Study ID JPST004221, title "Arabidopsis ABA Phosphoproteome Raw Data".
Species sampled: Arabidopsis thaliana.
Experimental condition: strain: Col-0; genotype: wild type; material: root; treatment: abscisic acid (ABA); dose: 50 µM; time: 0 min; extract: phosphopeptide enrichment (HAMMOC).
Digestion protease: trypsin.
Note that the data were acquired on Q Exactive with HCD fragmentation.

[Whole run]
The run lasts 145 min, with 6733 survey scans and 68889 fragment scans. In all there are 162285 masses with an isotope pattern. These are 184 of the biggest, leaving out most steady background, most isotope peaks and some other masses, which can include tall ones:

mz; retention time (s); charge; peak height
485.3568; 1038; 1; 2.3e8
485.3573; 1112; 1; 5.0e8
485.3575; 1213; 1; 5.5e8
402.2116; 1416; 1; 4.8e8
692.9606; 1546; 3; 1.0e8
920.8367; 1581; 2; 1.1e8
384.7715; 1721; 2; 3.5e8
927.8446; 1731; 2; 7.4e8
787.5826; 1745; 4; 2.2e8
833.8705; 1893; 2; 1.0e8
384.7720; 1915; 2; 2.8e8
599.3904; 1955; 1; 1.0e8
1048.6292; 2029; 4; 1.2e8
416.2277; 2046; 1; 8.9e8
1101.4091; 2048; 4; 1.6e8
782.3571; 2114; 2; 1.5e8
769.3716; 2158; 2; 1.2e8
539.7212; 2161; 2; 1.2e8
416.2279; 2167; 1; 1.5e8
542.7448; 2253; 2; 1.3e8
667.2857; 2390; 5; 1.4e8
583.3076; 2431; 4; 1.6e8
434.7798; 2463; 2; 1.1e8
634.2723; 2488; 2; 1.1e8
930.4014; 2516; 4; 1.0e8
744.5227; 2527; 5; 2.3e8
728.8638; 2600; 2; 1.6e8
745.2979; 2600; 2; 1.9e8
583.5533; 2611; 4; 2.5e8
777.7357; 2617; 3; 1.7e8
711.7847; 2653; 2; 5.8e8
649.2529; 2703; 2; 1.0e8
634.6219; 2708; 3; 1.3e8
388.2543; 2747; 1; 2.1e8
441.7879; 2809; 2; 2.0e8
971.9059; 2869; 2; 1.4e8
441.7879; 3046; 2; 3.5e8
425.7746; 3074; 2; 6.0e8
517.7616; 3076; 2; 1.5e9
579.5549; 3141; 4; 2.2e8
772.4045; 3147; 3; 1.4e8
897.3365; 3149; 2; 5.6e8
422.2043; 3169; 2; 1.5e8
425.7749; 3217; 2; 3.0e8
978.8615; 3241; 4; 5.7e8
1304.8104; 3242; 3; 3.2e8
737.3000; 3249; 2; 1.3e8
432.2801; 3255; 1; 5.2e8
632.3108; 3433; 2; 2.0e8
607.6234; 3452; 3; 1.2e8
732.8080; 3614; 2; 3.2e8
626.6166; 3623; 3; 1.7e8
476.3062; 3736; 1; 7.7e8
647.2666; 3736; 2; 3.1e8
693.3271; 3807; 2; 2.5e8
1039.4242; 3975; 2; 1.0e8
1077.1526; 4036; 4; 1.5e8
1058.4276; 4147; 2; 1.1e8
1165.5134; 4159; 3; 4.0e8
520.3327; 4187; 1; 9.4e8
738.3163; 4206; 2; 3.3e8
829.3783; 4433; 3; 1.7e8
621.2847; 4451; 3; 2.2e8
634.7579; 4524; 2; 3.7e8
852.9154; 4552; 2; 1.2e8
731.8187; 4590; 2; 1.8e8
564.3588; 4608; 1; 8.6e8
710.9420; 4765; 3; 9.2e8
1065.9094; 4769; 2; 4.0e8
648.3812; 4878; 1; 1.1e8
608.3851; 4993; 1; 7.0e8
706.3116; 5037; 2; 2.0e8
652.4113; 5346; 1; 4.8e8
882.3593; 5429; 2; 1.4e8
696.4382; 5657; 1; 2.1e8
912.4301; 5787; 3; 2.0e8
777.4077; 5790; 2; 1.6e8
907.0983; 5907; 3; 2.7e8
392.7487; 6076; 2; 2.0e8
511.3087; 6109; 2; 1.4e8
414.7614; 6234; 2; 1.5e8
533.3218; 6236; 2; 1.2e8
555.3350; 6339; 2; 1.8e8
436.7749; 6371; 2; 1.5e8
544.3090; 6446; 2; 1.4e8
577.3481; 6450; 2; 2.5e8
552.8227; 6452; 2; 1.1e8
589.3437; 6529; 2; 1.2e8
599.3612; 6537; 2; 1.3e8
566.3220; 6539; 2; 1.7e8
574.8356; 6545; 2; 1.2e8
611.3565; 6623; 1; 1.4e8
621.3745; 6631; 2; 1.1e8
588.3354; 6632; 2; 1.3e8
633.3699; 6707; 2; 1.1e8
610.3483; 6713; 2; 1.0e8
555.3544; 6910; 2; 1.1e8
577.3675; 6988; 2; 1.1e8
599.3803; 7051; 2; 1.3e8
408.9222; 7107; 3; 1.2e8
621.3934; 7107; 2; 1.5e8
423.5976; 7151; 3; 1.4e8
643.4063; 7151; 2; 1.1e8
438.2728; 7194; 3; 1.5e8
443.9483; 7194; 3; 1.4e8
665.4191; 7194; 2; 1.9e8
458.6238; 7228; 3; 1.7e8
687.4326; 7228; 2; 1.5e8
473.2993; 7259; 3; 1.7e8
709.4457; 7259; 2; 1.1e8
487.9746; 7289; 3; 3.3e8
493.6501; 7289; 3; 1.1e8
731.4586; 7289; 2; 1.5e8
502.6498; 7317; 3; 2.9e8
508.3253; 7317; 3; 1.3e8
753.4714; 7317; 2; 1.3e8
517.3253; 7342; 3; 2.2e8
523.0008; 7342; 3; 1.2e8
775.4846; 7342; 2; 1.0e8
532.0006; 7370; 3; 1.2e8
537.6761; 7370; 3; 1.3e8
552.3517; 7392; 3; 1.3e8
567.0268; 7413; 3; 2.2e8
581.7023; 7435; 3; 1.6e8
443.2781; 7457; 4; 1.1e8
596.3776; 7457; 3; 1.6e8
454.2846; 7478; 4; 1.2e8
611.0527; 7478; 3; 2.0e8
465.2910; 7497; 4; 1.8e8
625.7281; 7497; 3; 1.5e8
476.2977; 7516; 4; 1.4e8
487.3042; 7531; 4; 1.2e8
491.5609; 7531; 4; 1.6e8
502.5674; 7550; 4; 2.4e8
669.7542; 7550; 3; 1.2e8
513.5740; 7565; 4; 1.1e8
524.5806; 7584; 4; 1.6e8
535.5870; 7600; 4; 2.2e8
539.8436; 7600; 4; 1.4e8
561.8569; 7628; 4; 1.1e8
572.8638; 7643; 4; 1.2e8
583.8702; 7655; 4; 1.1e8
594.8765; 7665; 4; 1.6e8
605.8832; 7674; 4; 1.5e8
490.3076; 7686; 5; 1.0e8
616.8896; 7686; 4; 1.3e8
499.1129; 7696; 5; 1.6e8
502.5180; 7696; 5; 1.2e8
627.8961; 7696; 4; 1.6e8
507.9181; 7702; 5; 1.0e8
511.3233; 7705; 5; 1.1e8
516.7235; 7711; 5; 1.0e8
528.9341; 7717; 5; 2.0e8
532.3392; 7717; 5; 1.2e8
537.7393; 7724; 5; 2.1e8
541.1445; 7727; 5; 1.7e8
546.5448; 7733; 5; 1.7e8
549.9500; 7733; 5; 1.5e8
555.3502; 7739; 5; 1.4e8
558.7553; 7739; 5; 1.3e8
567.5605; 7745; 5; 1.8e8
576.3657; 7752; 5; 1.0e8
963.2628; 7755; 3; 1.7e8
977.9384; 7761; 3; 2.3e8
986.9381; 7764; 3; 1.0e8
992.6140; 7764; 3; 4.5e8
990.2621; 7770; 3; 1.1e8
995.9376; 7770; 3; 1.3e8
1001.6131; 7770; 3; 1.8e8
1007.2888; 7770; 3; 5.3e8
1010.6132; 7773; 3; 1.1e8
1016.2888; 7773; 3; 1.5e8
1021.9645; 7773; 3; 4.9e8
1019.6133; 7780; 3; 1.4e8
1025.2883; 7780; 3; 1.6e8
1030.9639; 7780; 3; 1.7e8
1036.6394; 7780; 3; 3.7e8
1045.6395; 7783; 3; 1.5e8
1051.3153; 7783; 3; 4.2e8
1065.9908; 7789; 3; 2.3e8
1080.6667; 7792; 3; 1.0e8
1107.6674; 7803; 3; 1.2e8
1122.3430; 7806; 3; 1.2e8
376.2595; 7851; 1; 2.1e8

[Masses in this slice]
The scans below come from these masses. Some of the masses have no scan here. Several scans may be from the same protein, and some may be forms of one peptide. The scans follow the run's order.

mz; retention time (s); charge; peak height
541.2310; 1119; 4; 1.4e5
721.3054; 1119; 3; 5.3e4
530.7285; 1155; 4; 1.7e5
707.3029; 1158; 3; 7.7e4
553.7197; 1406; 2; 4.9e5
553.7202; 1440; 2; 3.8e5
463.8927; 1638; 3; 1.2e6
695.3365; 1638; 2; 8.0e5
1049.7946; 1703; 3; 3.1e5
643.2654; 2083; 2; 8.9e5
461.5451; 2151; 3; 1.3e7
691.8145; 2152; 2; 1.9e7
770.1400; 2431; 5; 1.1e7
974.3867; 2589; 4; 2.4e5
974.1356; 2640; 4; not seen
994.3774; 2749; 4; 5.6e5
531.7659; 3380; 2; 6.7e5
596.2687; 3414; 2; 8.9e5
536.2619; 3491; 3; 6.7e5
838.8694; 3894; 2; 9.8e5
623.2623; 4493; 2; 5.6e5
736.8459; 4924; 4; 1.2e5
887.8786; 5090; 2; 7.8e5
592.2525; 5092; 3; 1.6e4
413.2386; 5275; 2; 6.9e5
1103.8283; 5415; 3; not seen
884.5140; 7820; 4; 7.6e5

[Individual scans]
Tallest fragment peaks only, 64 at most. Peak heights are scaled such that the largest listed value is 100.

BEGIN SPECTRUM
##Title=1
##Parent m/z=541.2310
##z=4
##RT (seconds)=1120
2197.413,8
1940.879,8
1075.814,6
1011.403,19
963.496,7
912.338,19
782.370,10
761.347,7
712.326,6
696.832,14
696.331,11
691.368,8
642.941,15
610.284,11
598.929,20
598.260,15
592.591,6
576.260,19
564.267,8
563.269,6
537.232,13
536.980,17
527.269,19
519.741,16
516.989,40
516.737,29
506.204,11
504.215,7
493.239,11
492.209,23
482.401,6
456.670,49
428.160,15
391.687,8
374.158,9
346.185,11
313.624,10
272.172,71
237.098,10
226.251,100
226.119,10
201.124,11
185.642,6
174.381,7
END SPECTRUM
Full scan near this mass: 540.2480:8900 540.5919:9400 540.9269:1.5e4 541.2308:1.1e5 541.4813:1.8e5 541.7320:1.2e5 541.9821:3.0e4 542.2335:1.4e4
Annotated peaks: y2 (272.172), y9^2 (576.260), b2 (237.098), b3 (374.158), b5^2 (313.624), b8^2 (428.160), b9 (912.338), b9^2 (456.670), b10 (1011.403), b10^2 (506.204), b14^3 (504.215), b15^3 (537.232), y6-98 (691.368), y6-98^2 (346.185), y9-98^2 (527.269), parent-98^4 (516.737), parent-17^4 (536.980), internal PQ (226.119), parent-98^4 isotope (516.989)
Proposed sequence: (+42.01)-GHHHDGGDGVPQHHVNS(+79.97)PR
Estimated probability: 99%
Next best: nothing close

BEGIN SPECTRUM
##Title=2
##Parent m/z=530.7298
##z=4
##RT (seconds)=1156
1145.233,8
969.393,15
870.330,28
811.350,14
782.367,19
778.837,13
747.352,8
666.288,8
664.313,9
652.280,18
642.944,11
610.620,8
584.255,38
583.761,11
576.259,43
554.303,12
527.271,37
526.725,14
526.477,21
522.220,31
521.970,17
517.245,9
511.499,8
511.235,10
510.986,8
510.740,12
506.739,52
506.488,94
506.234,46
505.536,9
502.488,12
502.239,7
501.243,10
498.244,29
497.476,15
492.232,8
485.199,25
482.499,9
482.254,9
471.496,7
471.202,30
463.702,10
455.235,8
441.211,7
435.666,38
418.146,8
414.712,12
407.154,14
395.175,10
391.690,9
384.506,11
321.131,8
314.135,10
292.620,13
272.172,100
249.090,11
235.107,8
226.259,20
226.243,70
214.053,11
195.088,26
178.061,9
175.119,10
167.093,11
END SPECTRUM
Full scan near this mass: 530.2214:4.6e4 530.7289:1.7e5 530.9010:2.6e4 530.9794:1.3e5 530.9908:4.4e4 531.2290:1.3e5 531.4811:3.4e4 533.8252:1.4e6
Against scan 1, this peptide measures about 42.00 Da lighter. Shared peaks include that scan's y2 and y9^2. Moved by the same mass, divided by the ion's charge: that scan's b2 to 195.088, b5^2 to 292.620, b8^2 to 407.154, b9 to 870.330, b9^2 to 435.666.
Annotated peaks: y1 (175.119), y2 (272.172), y5 (652.280), y6^2 (395.175), y7^2 (463.702), y9^2 (576.259), y9^3 (384.506), b2 (195.088), b4^2 (235.107), b5^2 (292.620), b6^2 (321.131), b8^2 (407.154), b9 (870.330), b9^2 (435.666), b10 (969.393), b10^2 (485.199), b13^2 (666.288), y4-98 (455.235), y5-98 (554.303), y7-98^2 (414.712), y9-98^2 (527.271), b3-18 (314.135), a2 (167.093), parent-98^4 (506.234), parent-17^4 (526.477), parent-98^4 isotope (506.488), parent-98^4 2nd isotope (506.739), parent-17^4 isotope (526.725)
Proposed sequence: GHHHDGGDGVPQHHVNS(+79.97)PR
Estimated probability: 99%
Next best: nothing close

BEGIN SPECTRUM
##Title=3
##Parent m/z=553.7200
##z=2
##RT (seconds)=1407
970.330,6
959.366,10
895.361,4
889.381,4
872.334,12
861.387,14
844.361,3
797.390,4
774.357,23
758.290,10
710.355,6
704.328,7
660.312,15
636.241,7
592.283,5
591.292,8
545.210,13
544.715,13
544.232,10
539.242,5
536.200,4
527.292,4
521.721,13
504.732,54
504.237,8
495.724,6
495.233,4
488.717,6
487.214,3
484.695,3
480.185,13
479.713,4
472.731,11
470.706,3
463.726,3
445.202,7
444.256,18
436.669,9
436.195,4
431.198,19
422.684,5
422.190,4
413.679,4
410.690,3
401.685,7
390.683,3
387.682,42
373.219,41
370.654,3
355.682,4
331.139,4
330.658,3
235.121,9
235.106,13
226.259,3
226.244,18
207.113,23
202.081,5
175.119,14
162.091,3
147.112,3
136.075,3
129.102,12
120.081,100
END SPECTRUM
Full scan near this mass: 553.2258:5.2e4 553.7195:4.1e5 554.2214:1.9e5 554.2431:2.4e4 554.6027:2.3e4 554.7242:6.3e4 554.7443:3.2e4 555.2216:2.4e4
Annotated peaks: y1 (175.119), y3 (373.219), y4 (444.256), y5 (591.292), y6 (758.290), y7 (872.334), y7^2 (436.669), y8 (959.366), y8^2 (480.185), b2 (235.106), y5-64 (527.292), y6-98 (660.312), y6-98^2 (330.658), y7-98 (774.357), y7-98^2 (387.682), y8-98 (861.387), y8-64 (895.361), y8-98^2 (431.198), b3-18 (331.139), b6-98 (636.241), a2 (207.113), parent-98^2 (504.732), parent-64^2 (521.721), parent-18^2 (544.715), parent-17^2 (545.210), internal SN (202.081), imm F (120.081)
Proposed sequence: FSNS(+79.97)M(+15.99)APTR
Estimated probability: 99%
Next best: nothing close

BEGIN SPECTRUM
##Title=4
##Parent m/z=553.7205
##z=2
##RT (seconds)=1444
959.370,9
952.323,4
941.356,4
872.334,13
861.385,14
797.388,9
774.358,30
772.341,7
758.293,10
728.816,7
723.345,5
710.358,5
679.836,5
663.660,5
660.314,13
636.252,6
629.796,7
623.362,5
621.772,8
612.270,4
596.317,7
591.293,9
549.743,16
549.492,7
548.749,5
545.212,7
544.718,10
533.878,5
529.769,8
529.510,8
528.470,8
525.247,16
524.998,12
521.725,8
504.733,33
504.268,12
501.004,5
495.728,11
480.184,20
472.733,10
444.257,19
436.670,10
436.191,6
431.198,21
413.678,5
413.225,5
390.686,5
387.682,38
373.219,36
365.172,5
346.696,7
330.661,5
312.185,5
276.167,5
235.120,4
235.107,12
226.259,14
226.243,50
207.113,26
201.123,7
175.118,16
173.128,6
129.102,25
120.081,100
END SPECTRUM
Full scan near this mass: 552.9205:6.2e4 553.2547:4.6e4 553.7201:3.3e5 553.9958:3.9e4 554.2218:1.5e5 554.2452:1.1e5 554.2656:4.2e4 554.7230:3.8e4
The same precursor as scan 3. Recurring here: that scan's y3, y4, y5, y6, y7, y7^2, y8 and y8^2.
Annotated peaks: y1 (175.118), y2 (276.167), y3 (373.219), y4 (444.257), y5 (591.293), y6 (758.293), y7 (872.334), y7^2 (436.670), y8 (959.370), y8^2 (480.184), b2 (235.107), y6-98 (660.314), y6-98^2 (330.661), y7-98 (774.358), y7-98^2 (387.682), y8-98 (861.385), y8-18 (941.356), y8-98^2 (431.198), a2 (207.113), parent-98^2 (504.733), parent-64^2 (521.725), parent-18^2 (544.718), parent-17^2 (545.212), imm F (120.081)
Proposed sequence: FSNS(+79.97)M(+15.99)APTR
Estimated probability: 99%
Next best: nothing close

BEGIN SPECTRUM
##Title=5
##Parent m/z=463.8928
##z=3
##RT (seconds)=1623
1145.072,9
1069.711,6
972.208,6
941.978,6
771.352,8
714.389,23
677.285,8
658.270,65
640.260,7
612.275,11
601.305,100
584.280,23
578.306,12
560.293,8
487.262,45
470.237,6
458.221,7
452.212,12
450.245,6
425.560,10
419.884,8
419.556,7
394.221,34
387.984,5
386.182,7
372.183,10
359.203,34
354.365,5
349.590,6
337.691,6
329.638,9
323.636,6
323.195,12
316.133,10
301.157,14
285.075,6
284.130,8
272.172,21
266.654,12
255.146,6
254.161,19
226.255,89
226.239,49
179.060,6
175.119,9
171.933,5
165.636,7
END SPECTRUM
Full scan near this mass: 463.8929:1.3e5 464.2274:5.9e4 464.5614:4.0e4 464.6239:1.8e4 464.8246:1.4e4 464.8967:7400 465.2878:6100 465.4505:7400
Annotated peaks: y1 (175.119), y2 (272.172), y3 (359.203), y4 (487.262), y5 (601.305), y5^2 (301.157), y6 (714.389), b2 (254.161), b8^2 (452.212), y2-17 (255.146), y4-17 (470.237), y5-17 (584.280), b4-98 (394.221), b6-98 (578.306), b6-18 (658.270), b6-18^2 (329.638), b7-18 (771.352), b7-18^2 (386.182), parent-17^3 (458.221)
Proposed sequence: RPGT(+79.97)PSLNQSPR
Estimated probability: 99%
Next best: nothing close

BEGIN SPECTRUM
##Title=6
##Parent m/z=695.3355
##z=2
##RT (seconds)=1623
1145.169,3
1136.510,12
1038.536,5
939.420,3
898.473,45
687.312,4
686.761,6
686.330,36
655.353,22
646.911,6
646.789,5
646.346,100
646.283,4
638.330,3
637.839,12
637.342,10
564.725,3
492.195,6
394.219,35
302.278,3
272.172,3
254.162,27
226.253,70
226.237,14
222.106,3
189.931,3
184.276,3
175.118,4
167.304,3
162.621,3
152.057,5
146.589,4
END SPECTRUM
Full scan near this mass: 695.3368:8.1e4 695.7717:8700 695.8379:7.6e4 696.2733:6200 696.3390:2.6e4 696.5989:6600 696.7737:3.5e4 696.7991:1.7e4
Same neutral mass as scan 5, at another charge and at about the same time. The peaks in common include that scan's b2, y1 and y2.
Annotated peaks: y1 (175.118), y2 (272.172), y8 (898.473), y10 (1136.510), b2 (254.162), b4 (492.195), y10-98 (1038.536), b4-98 (394.219), parent-98^2 (646.346), parent-18^2 (686.330)
Proposed sequence: RPGT(+79.97)PSLNQSPR
Estimated probability: 85%
Next best: nothing close

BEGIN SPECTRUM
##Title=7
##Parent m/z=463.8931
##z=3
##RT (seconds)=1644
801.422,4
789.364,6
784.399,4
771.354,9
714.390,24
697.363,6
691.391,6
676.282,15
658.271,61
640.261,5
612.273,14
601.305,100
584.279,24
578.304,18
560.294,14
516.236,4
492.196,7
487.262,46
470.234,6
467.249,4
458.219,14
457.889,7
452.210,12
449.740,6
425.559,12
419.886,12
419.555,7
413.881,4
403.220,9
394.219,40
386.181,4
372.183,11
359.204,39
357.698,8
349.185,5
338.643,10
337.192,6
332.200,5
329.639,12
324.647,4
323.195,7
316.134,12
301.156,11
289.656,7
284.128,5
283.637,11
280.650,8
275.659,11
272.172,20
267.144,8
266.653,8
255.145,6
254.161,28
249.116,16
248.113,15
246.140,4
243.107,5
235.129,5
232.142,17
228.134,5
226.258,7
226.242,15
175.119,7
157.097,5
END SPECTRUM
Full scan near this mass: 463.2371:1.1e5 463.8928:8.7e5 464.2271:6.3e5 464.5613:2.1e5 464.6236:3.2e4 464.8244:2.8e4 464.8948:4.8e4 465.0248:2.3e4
The same precursor as scan 5 and at about the same time. Shared peaks include that scan's b8^2, y1, y2, y3, y4, y5, y5^2 and y6.
Annotated peaks: y1 (175.119), y2 (272.172), y3 (359.204), y4 (487.262), y5 (601.305), y5^2 (301.156), y6 (714.390), y6^2 (357.698), y7 (801.422), y8^2 (449.740), b2 (254.161), b4 (492.196), b6 (676.282), b6^2 (338.643), b7 (789.364), b8^2 (452.210), b9^2 (516.236), y2-17 (255.145), y4-17 (470.234), y4-18^2 (235.129), y5-17 (584.279), y6-17 (697.363), y6-17^2 (349.185), y7-17 (784.399), b4-98 (394.219), b5-98^2 (246.140), b6-98 (578.304), b6-18 (658.271), b6-98^2 (289.656), b6-18^2 (329.639), b7-98 (691.391), b7-18 (771.354), b7-18^2 (386.181), b8-98^2 (403.220), b9-98^2 (467.249), parent-18^3 (457.889), parent-17^3 (458.219), internal LN (228.134), internal NQ (243.107)
Proposed sequence: RPGT(+79.97)PSLNQSPR
Estimated probability: 99%
Next best: nothing close

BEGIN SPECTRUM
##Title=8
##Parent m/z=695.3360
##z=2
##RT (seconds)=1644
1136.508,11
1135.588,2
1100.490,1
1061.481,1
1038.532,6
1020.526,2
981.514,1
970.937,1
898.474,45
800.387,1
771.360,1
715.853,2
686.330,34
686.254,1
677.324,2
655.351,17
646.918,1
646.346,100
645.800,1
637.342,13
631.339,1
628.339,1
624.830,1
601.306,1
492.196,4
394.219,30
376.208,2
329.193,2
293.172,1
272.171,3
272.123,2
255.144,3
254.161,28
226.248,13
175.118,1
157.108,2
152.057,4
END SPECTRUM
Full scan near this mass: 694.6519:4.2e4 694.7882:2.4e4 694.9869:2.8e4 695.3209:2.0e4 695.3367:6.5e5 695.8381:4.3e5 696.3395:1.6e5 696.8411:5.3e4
The same neutral mass as scan 7, in a different charge state and at about the same time. Shared peaks include that scan's b2, b4, y1, y2 and y5.
Annotated peaks: y1 (175.118), y2 (272.171), y5 (601.306), y8 (898.474), y10 (1136.508), b2 (254.161), b4 (492.196), y1-18 (157.108), y2-17 (255.144), y9-98 (981.514), y9-18 (1061.481), y10-98 (1038.532), y11-98 (1135.588), b3-18 (293.172), b4-98 (394.219), b7-18 (771.360), b10-98 (1020.526), b10-18 (1100.490), parent-98^2 (646.346), parent-18^2 (686.330)
Proposed sequence: RPGT(+79.97)PSLNQSPR
Estimated probability: 99%
Next best: nothing close

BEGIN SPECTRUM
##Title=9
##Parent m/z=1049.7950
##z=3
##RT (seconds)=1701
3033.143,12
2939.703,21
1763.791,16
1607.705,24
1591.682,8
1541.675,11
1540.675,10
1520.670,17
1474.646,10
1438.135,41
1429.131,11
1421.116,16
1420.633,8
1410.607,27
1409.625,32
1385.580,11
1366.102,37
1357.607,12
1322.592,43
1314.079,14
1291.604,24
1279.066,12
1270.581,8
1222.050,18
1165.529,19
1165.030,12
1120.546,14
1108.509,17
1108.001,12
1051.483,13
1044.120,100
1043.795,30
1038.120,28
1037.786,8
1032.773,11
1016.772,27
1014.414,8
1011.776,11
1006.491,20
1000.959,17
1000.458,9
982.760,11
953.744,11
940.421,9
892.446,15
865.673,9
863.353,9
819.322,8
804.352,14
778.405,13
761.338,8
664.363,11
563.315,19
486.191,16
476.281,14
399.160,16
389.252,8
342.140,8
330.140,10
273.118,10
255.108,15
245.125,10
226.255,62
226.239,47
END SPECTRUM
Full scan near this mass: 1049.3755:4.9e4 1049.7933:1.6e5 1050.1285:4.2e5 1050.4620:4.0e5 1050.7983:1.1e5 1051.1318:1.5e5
Annotated peaks: y3 (389.252), y4 (476.281), y5 (563.315), y6 (664.363), y7 (778.405), y8 (892.446), y9 (1006.491), y10 (1120.546), y12 (1291.604), y15 (1520.670), y16 (1607.705), y16^2 (804.352), y18 (1763.791), y20^2 (1000.458), y22^2 (1108.001), y23^2 (1165.030), y24^2 (1222.050), y25^2 (1279.066), y26^2 (1322.592), y27^2 (1366.102), y28^2 (1409.625), y29^2 (1438.135), y31^3 (1011.776), b4 (273.118), b5 (330.140), b10 (819.322), b17 (1540.675), b23^2 (1014.414), y26-17^2 (1314.079), y27-17^2 (1357.607), y29-18^2 (1429.131), b4-18 (255.108), b6-18 (399.160), b7-18 (486.191), a4 (245.125), parent-18^3 (1043.795), parent-17^3 (1044.120), y20^2 isotope (1000.959), y22^2 isotope (1108.509), y23^2 isotope (1165.529), b17 isotope (1541.675)
Proposed sequence: GGSAGSSSNNNNTHVGVSGGDGNNNNNTSSTLR
Estimated probability: 99%
Next best: nothing close

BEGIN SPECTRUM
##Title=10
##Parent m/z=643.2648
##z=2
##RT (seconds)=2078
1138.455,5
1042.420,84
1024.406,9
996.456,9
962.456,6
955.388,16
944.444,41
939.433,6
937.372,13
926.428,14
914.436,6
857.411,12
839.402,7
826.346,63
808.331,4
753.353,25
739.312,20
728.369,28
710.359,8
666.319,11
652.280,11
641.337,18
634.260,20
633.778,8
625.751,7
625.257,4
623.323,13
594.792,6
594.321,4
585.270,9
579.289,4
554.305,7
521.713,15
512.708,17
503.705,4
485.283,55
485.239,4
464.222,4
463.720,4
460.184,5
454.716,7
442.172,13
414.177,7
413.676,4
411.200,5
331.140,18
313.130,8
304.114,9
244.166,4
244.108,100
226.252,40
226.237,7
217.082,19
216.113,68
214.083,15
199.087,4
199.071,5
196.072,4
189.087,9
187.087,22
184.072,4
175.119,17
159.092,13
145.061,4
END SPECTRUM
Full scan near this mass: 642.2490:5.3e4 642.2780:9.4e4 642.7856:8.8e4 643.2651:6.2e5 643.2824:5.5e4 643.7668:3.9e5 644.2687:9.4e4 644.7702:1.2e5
Annotated peaks: y1 (175.119), y4 (485.283), y5 (652.280), y6 (739.312), y7 (826.346), y7^2 (413.676), y8 (955.388), y9 (1042.420), y9^2 (521.713), b2 (244.108), b3 (331.140), b4 (460.184), y5-98 (554.305), y6-98 (641.337), y7-98 (728.369), y7-18 (808.331), y8-98 (857.411), y8-18 (937.372), y9-98 (944.444), y9-18 (1024.406), y9-18^2 (512.708), b3-18 (313.130), b4-18 (442.172), a2 (216.113), parent-18^2 (634.260), internal SE-28 (189.087), internal SE-18 (199.071), internal SE (217.082), internal SES (304.114), imm W (159.092)
Proposed sequence: GWSESSS(+79.97)PNVR
Estimated probability: 99%
Next best: nothing close

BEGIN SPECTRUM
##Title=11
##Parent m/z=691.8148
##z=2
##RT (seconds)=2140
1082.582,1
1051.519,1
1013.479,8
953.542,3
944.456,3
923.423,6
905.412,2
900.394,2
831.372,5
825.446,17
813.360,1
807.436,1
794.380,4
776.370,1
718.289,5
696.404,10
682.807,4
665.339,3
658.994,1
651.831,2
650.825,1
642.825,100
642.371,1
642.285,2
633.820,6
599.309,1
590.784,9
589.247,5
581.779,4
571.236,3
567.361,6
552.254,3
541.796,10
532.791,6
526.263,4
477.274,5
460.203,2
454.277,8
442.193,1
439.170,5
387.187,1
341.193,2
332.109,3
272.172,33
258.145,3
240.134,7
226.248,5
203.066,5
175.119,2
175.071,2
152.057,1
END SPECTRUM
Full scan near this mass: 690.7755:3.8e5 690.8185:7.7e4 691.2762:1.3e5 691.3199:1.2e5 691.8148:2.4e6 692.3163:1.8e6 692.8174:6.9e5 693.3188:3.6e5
Annotated peaks: y1 (175.119), y2 (272.172), y3 (439.170), y4 (552.254), y5 (665.339), y6 (794.380), y7 (923.423), y8 (1051.519), y8^2 (526.263), y9^2 (590.784), b2 (203.066), b3 (332.109), b4 (460.203), b5 (589.247), b6 (718.289), b7 (831.372), b8 (944.456), y3-98 (341.193), y4-98 (454.277), y5-98 (567.361), y6-98 (696.404), y6-18 (776.370), y7-98 (825.446), y7-18 (905.412), y8-98 (953.542), y8-98^2 (477.274), y9-98 (1082.582), y9-98^2 (541.796), y9-18^2 (581.779), y10-98^2 (599.309), b4-18 (442.193), b5-18 (571.236), b7-18 (813.360), b9-98 (1013.479), a2 (175.071), parent-98^2 (642.825), parent-18^2 (682.807), internal EK-18 (240.134), internal EK (258.145), internal EKE (387.187)
Proposed sequence: SDEKEEILS(+79.97)PR
Estimated probability: 99%
Next best: nothing close

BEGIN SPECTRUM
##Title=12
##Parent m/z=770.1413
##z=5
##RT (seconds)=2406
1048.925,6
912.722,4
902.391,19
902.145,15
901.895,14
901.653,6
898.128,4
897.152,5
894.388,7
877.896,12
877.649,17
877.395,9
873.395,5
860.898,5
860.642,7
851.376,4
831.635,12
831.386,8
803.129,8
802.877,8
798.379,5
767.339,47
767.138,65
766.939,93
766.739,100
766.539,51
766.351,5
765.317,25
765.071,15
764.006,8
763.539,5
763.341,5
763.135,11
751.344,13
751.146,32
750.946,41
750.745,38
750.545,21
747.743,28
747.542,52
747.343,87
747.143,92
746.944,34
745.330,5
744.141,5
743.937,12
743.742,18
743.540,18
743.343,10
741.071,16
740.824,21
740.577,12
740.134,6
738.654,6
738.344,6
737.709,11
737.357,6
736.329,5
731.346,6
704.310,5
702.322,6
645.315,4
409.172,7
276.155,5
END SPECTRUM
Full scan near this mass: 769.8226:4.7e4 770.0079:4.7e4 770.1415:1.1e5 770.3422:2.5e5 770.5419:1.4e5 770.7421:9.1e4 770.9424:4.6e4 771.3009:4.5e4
Annotated peaks: nothing assigned
Proposed sequence: no confident match

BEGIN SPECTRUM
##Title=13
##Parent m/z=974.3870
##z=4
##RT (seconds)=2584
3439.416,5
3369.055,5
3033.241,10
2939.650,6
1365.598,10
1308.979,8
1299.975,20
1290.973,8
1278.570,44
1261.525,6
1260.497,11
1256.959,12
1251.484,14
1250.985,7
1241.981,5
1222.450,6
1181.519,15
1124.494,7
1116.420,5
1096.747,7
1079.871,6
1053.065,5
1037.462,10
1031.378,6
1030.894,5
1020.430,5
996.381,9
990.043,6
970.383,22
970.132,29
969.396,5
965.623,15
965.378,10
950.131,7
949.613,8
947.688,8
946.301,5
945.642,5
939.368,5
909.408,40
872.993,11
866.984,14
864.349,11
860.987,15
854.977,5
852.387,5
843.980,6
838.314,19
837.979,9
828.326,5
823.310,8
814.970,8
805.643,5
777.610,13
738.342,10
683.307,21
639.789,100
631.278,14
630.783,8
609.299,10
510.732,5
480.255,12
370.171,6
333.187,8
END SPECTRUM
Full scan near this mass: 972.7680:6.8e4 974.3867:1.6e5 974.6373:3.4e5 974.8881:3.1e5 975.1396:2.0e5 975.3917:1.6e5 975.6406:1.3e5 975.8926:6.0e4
Annotated peaks: y3 (333.187), y4 (480.255), y5 (609.299), y6 (738.342), y7 (852.387), y8 (909.408), y9 (1037.462), y10 (1124.494), y11 (1181.519), y12 (1278.570), y12^2 (639.789), y13 (1365.598), y13^2 (683.307), b8 (823.310), b23^3 (843.980), b24^2 (1308.979), b24^3 (872.993), b30^3 (1053.065), y9-17 (1020.430), y12-18^2 (630.783), y12-17^2 (631.278), b19-18^2 (1030.894), b19-17^2 (1031.378), b21-18^2 (1116.420), b23-17^2 (1256.959), b24-18^2 (1299.975), parent-17^4 (970.132), internal PGSQ (370.171), parent-17^4 isotope (970.383)
Proposed sequence: GFN(+0.98)GHGHDEHGSQDERDSDGNLS(+79.97)SPGSQGNEEFGTR
Estimated probability: 80%
Next best: nothing close

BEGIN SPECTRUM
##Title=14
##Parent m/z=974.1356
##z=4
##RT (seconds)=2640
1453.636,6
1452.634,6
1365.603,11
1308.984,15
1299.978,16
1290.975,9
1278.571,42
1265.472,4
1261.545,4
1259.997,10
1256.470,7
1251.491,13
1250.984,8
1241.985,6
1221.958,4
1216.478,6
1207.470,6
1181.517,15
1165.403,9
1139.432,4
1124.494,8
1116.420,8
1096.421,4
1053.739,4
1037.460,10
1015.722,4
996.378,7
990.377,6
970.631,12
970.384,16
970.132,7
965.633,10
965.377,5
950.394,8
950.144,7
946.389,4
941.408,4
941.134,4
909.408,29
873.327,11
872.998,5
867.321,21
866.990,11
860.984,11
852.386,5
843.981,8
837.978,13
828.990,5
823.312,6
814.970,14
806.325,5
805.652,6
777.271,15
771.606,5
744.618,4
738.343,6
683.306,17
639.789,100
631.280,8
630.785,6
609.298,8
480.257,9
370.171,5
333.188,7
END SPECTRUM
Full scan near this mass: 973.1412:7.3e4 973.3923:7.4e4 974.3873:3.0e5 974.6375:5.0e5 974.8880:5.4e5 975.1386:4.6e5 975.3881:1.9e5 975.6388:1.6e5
Annotated peaks: y3 (333.188), y4 (480.257), y5 (609.298), y6 (738.343), y7 (852.386), y8 (909.408), y9 (1037.460), y10 (1124.494), y11 (1181.517), y12 (1278.571), y12^2 (639.789), y13 (1365.603), y13^2 (683.306), y14 (1452.634), y12-17 (1261.545), y12-18^2 (630.785), y12-17^2 (631.280), b23-17^2 (1256.470), b24-17^2 (1299.978), internal PGSQ (370.171), y14 isotope (1453.636)
Proposed sequence: GFNGHGHDEHGSQDERDS(+79.97)DGNLSSPGSQGNEEFGTR
Estimated probability: 45%
Next best: GFNGHGHDEHGS(+79.97)QDERDSDGNLSSPGSQGNEEFGTR, 45%
Positional isomers that this scan does not fully resolve.

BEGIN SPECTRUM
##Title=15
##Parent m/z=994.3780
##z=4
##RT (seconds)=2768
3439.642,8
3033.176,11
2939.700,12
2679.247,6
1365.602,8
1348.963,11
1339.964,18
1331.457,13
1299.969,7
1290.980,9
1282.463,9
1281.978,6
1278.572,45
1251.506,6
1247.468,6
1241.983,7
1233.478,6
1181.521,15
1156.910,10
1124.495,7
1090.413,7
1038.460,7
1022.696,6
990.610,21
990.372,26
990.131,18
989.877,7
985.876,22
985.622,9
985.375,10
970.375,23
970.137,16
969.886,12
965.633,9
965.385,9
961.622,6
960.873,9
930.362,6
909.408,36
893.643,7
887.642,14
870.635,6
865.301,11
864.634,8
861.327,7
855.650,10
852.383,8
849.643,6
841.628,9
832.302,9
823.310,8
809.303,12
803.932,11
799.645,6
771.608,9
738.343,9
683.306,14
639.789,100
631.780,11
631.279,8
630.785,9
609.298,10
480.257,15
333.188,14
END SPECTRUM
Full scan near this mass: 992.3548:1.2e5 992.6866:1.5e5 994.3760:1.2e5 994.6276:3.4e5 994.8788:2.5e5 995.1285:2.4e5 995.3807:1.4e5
Annotated peaks: y3 (333.188), y4 (480.257), y5 (609.298), y6 (738.343), y7 (852.383), y8 (909.408), y10 (1124.495), y11 (1181.521), y12 (1278.572), y12^2 (639.789), y13 (1365.602), y13^2 (683.306), b8 (823.310), b21^3 (803.932), b22^3 (841.628), b23^3 (870.635), b24^2 (1348.963), b28^3 (1022.696), y12-18^2 (630.785), y12-17^2 (631.279), b24-98^2 (1299.969), b24-18^2 (1339.964), parent-98^4 (969.886), parent-18^4 (989.877), parent-17^4 (990.131), y12-17^2 isotope (631.780), parent-98^4 isotope (970.137)
Proposed sequence: GFN(+0.98)GHGHDEHGS(+79.97)QDERDS(+79.97)DGNLSSPGSQGNEEFGTR
Estimated probability: 85%
Next best: nothing close

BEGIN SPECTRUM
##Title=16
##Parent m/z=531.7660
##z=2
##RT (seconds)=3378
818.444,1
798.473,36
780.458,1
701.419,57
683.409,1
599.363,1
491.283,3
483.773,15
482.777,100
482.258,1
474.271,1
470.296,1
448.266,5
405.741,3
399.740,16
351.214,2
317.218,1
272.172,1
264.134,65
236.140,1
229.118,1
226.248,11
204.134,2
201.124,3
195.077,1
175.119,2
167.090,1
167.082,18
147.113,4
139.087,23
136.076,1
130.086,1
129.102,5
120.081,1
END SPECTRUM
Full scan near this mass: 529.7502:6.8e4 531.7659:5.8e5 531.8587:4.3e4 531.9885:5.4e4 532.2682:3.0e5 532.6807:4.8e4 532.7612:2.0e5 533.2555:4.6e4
Annotated peaks: y1 (147.113), y2 (204.134), y3 (317.218), y5 (491.283), y7 (701.419), y7^2 (351.214), y8 (798.473), y8^2 (399.740), y9^2 (448.266), y1-18 (129.102), y1-17 (130.086), y7-18 (683.409), y8-18 (780.458), b2-98 (167.082), b3-98 (264.134), b5-98 (474.271), b9-98 (818.444), parent-98^2 (482.777), internal LS (201.124), internal PPLSS (482.258)
Proposed sequence: S(+79.97)PPPLSSLGK
Estimated probability: 99%
Next best: nothing close

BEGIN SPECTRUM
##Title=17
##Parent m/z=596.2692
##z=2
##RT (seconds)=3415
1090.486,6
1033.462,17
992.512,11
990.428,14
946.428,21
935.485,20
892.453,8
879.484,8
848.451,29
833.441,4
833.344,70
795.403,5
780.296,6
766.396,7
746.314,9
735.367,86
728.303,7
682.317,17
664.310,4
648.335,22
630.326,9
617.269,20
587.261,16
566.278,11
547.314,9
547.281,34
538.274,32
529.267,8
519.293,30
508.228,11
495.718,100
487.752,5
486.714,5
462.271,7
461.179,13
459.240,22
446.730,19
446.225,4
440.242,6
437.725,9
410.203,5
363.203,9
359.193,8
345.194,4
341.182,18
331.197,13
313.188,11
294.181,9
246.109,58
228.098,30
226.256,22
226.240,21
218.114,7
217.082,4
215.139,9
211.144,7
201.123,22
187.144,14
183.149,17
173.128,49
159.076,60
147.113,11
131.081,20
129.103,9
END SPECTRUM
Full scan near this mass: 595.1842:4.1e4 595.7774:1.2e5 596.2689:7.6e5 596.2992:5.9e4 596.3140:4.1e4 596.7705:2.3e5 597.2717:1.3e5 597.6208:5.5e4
Annotated peaks: y1 (147.113), y2 (294.181), y3 (461.179), y5 (617.269), y6 (746.314), y7 (833.344), y8 (946.428), y9 (1033.462), y10 (1090.486), b2 (159.076), b3 (246.109), b4 (359.193), b5 (446.225), y1-18 (129.103), y3-98 (363.203), y4-98 (462.271), y5-98 (519.293), y6-98 (648.335), y6-18 (728.303), y7-98 (735.367), y8-98 (848.451), y9-98 (935.485), y9-18^2 (508.228), y10-98 (992.512), b3-18 (228.098), b4-18 (341.182), a2 (131.081), a3 (218.114), a4 (331.197), parent-98^2 (547.281), parent-18^2 (587.261), internal SL-28 (173.128), internal SL (201.123), internal SE (217.082)
Proposed sequence: TGSLSEGVS(+79.97)FK
Estimated probability: 99%
Next best: nothing close

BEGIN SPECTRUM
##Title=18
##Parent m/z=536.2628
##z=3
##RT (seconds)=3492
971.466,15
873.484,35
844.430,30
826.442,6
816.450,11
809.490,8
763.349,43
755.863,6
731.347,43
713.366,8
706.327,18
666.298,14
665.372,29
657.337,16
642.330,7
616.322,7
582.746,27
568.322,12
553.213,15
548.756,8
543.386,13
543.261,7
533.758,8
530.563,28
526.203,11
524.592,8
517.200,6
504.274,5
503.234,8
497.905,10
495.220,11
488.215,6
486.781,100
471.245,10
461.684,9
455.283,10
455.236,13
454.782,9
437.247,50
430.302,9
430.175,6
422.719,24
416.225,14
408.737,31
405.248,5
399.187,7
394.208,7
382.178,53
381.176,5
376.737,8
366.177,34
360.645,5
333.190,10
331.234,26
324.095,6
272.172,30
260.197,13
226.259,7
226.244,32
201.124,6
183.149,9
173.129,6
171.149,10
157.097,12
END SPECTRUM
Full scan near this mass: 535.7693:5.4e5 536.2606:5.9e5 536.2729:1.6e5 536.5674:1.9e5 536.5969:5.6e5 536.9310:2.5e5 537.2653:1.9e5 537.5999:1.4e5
Annotated peaks: y2 (272.172), y4 (553.213), y5 (666.298), y6 (763.349), y6^2 (382.178), b4 (503.234), b5 (616.322), b6 (731.347), b6^2 (366.177), b7 (844.430), b7^2 (422.719), b8^2 (471.245), y4-98 (455.236), y5-98 (568.322), y6-98 (665.372), y6-98^2 (333.190), internal HEID (495.220)
Proposed sequence: VHHEIDLPLNS(+79.97)PR
Estimated probability: 99%
Next best: nothing close

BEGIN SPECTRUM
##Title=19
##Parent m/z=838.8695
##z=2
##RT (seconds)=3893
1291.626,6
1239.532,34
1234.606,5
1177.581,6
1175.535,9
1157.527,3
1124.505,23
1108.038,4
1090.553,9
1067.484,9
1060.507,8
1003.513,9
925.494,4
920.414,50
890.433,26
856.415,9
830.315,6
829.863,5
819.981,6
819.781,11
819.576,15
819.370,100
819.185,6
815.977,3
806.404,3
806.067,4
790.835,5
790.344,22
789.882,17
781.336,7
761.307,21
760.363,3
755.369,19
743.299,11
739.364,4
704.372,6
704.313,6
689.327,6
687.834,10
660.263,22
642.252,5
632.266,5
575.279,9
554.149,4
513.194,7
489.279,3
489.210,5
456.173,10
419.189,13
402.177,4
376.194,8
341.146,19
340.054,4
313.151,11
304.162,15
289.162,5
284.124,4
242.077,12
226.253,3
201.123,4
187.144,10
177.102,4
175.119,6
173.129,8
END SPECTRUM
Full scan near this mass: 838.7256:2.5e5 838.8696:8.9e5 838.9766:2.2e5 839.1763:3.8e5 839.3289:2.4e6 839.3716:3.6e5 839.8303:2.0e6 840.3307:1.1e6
Annotated peaks: y1 (175.119), y3 (289.162), y4 (376.194), y5 (489.279), y7 (704.372), y9 (890.433), y10 (1003.513), y11 (1090.553), y12 (1177.581), y13 (1234.606), y14 (1291.626), y15-98^2 (687.834), b5-98 (402.177), b6-98 (489.210), b8-98 (689.327), b9-98 (760.363), a2 (177.102), parent-98^2 (789.882), parent-18^2 (829.863)
Proposed sequence: GFT(+79.97)GGSSIADSQLSGGR
Estimated probability: 99%
Next best: nothing close

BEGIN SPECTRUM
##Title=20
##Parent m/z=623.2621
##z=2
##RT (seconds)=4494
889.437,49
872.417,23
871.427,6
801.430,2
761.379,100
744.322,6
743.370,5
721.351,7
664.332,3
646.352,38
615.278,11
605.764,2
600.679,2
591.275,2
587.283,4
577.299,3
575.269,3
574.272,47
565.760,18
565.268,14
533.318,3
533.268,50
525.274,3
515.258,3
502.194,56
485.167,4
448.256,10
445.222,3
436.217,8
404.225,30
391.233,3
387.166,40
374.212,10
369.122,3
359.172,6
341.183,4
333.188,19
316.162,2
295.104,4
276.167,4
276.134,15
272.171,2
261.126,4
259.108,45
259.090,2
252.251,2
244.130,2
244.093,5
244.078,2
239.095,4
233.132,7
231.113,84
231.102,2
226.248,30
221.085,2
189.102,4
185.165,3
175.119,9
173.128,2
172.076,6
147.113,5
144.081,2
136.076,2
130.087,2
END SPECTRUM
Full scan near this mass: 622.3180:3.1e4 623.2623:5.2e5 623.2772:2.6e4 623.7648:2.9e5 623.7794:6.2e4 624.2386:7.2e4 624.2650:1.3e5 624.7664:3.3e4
Annotated peaks: y1 (175.119), y2 (276.167), y3 (333.188), y4 (404.225), y5 (533.268), y6 (646.352), y7 (761.379), y8 (889.437), y8^2 (445.222), y3-17 (316.162), y5-18 (515.258), y7-18 (743.370), y8-18 (871.427), y8-17 (872.417), y8-18^2 (436.217), b2-98 (259.108), b3-98 (387.166), b4-98 (502.194), b5-98 (615.278), b6-98 (744.322), parent-98^2 (574.272), internal QD (244.093), internal FQ (276.134)
Proposed sequence: (+42.01)-S(+79.97)FQDLEAGTR
Estimated probability: 99%
Next best: nothing close

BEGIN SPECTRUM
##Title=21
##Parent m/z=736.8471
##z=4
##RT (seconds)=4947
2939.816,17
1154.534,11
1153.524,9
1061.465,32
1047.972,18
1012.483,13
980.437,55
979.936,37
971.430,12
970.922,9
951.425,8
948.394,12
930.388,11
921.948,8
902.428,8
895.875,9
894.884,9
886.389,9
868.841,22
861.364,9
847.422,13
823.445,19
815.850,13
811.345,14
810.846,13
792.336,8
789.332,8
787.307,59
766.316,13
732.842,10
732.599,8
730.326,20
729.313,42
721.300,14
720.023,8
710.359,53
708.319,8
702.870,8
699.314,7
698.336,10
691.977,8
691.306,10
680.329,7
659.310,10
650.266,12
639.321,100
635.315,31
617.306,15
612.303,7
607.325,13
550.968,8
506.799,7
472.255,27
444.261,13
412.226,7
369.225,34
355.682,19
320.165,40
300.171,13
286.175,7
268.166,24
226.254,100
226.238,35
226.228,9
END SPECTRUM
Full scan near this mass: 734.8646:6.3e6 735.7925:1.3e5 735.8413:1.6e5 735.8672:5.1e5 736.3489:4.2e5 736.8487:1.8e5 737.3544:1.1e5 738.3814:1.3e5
Annotated peaks: y5 (639.321), y5^2 (320.165), y6 (710.359), y6^2 (355.682), y7 (823.445), y7^2 (412.226), b13^2 (766.316), b14^2 (815.850), b16^2 (894.884), b17^2 (951.425), b18^2 (979.936), b19^2 (1061.465), b21^2 (1153.524), b18-18^2 (970.922), b18-17^2 (971.430), b19-98^2 (1012.483), b18^2 isotope (980.437)
Proposed sequence: LYDHGS(+79.97)DPQTTHVVGTLGYLAPEHTR
Estimated probability: 45%
Next best: LY(+79.97)DHGSDPQTTHVVGTLGYLAPEHTR, 30%; LYDHGSDPQTT(+79.97)HVVGTLGYLAPEHTR, 5%; LYDHGSDPQT(+79.97)THVVGTLGYLAPEHTR, 5%
Positional isomers that this scan does not fully resolve.

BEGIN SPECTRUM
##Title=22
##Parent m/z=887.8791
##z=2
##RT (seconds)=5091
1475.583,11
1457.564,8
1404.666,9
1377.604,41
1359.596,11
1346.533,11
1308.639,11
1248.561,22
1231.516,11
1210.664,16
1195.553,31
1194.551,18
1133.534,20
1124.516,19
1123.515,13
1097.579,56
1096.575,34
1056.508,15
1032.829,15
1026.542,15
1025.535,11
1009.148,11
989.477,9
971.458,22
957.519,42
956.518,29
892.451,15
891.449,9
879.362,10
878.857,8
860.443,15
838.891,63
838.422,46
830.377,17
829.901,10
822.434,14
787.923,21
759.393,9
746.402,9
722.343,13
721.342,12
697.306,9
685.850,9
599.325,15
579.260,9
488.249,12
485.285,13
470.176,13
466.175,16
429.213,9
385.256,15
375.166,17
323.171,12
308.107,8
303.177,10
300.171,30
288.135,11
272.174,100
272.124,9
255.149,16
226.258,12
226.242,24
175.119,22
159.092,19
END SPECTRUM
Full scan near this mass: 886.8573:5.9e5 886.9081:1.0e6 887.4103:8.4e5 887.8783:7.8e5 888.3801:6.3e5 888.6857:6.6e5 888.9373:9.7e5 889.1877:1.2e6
Annotated peaks: y1 (175.119), y2 (303.177), y3 (470.176), y5 (697.306), y10 (1231.516), y11 (1346.533), y12 (1475.583), b2 (300.171), b3 (429.213), y4-98 (485.285), y5-98 (599.325), y6-98 (746.402), y7-98 (860.443), y8-98 (989.477), y10-98 (1133.534), y11-98 (1248.561), y12-98 (1377.604), y12-18 (1457.564), a2 (272.174), parent-98^2 (838.891), parent-17^2 (879.362), imm W (159.092)
Proposed sequence: WLEDGSENFNLS(+79.97)QR
Estimated probability: 99%
Next best: nothing close

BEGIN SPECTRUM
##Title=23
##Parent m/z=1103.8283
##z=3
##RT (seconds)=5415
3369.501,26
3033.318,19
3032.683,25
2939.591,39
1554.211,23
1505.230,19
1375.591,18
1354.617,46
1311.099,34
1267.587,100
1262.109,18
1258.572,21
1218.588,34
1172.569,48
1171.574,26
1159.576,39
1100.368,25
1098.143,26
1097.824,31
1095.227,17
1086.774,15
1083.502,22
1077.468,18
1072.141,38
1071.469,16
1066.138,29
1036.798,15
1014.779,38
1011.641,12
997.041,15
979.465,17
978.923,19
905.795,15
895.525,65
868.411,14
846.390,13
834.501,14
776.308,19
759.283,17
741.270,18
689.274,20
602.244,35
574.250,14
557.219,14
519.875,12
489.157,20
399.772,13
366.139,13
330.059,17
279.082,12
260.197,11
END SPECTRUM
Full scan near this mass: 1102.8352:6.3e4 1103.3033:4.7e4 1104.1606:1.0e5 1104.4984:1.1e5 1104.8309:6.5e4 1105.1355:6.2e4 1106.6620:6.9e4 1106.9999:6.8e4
Annotated peaks: y9 (895.525), y11 (1159.576), y24^2 (1267.587), y25^2 (1311.099), y26^2 (1354.617), y30^2 (1554.211), b5 (489.157), b6 (602.244), b7 (689.274), b8 (776.308), y24-98^2 (1218.588), y24-18^2 (1258.572), y25-98^2 (1262.109), b8-17 (759.283), a6 (574.250), parent-18^3 (1097.824), parent-17^3 (1098.143)
Proposed sequence: DSDGNLSSPGSQGNEEFGTRDPS(+79.97)PPPLSSLGK
Estimated probability: 80%
Next best: nothing close

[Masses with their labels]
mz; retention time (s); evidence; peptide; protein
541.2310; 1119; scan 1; (+42.01)-GHHHDGGDGVPQHHVNS(+79.97)PR; OFUT35
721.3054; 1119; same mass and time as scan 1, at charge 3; (+42.01)-GHHHDGGDGVPQHHVNS(+79.97)PR; OFUT35
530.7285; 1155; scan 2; GHHHDGGDGVPQHHVNS(+79.97)PR; OFUT35
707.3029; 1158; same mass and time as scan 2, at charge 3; GHHHDGGDGVPQHHVNS(+79.97)PR; OFUT35
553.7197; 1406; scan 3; FSNS(+79.97)M(+15.99)APTR; Protein kinase superfamily protein (F4I854)
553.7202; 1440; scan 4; FSNS(+79.97)M(+15.99)APTR; Protein kinase superfamily protein (F4I854)
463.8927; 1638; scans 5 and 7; RPGT(+79.97)PSLNQSPR; At2g21390 (or a close relative)
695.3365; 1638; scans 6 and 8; RPGT(+79.97)PSLNQSPR; At2g21390 (or a close relative)
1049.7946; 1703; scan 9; GGSAGSSSNNNNTHVGVSGGDGNNNNNTSSTLR; OFUT35
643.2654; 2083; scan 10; GWSESSS(+79.97)PNVR; At2g21390 (or a close relative)
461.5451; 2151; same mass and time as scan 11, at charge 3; SDEKEEILS(+79.97)PR; Expressed protein (O80780)
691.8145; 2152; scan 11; SDEKEEILS(+79.97)PR; Expressed protein (O80780)
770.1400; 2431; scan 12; not assigned; -
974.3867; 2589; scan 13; GFN(+0.98)GHGHDEHGSQDERDSDGNLS(+79.97)SPGSQGNEEFGTR (uncertain); Expressed protein (O80780), if the peptide is right
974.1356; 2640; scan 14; GFNGHGHDEHGSQDERDS(+79.97)DGNLSSPGSQGNEEFGTR (site uncertain); Expressed protein (O80780)
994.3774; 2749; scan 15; GFN(+0.98)GHGHDEHGS(+79.97)QDERDS(+79.97)DGNLSSPGSQGNEEFGTR; Expressed protein (O80780)
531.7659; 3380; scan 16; S(+79.97)PPPLSSLGK; Expressed protein (O80780)
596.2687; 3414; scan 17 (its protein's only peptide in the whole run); TGSLSEGVS(+79.97)FK; SOT8 (rests on one peptide)
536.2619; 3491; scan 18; VHHEIDLPLNS(+79.97)PR; OFUT35
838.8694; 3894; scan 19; GFT(+79.97)GGSSIADSQLSGGR; LECRK41
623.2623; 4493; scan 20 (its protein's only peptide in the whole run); (+42.01)-S(+79.97)FQDLEAGTR; SYP21 (rests on one peptide)
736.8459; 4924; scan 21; LYDHGS(+79.97)DPQTTHVVGTLGYLAPEHTR (site uncertain); LECRK41
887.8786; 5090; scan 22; WLEDGSENFNLS(+79.97)QR; Protein kinase superfamily protein (F4I854)
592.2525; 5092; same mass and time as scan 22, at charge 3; WLEDGSENFNLS(+79.97)QR; Protein kinase superfamily protein (F4I854)
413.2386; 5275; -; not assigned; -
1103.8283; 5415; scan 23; DSDGNLSSPGSQGNEEFGTRDPS(+79.97)PPPLSSLGK (uncertain); Expressed protein (O80780), if the peptide is right
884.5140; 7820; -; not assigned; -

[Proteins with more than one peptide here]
- Scans 1, 2, 9 and 18: 3 peptides of O-fucosyltransferase 35 (OFUT35, Q94BY4). These scans cover residues 2-20 and 35-80 of its 652 residues.
- Scans 3, 4 and 22: 2 peptides of Protein kinase superfamily protein (At1g57700, F4I854). These scans cover residues 569-577 and 594-607 of its 692 residues.
- Scans 5, 6, 7, 8 and 10: 2 peptides of Coatomer subunit alpha-2 (At2g21390, Q9SJT9). These scans cover residues 358-369 and 981-991 of its 1218 residues. Each could also come from a close relative.
- Scans 11, 14, 15 and 16: 3 peptides of Expressed protein (At2g34310, O80780). These scans cover residues 29-64, 67-76 and 179-189 of its 242 residues. Scans 13 and 23 may belong here too.
- Scans 19 and 21: 2 peptides of L-type lectin-domain containing receptor kinase IV.1 (LECRK41, O80939). These scans cover residues 496-521 and 659-675 of its 675 residues.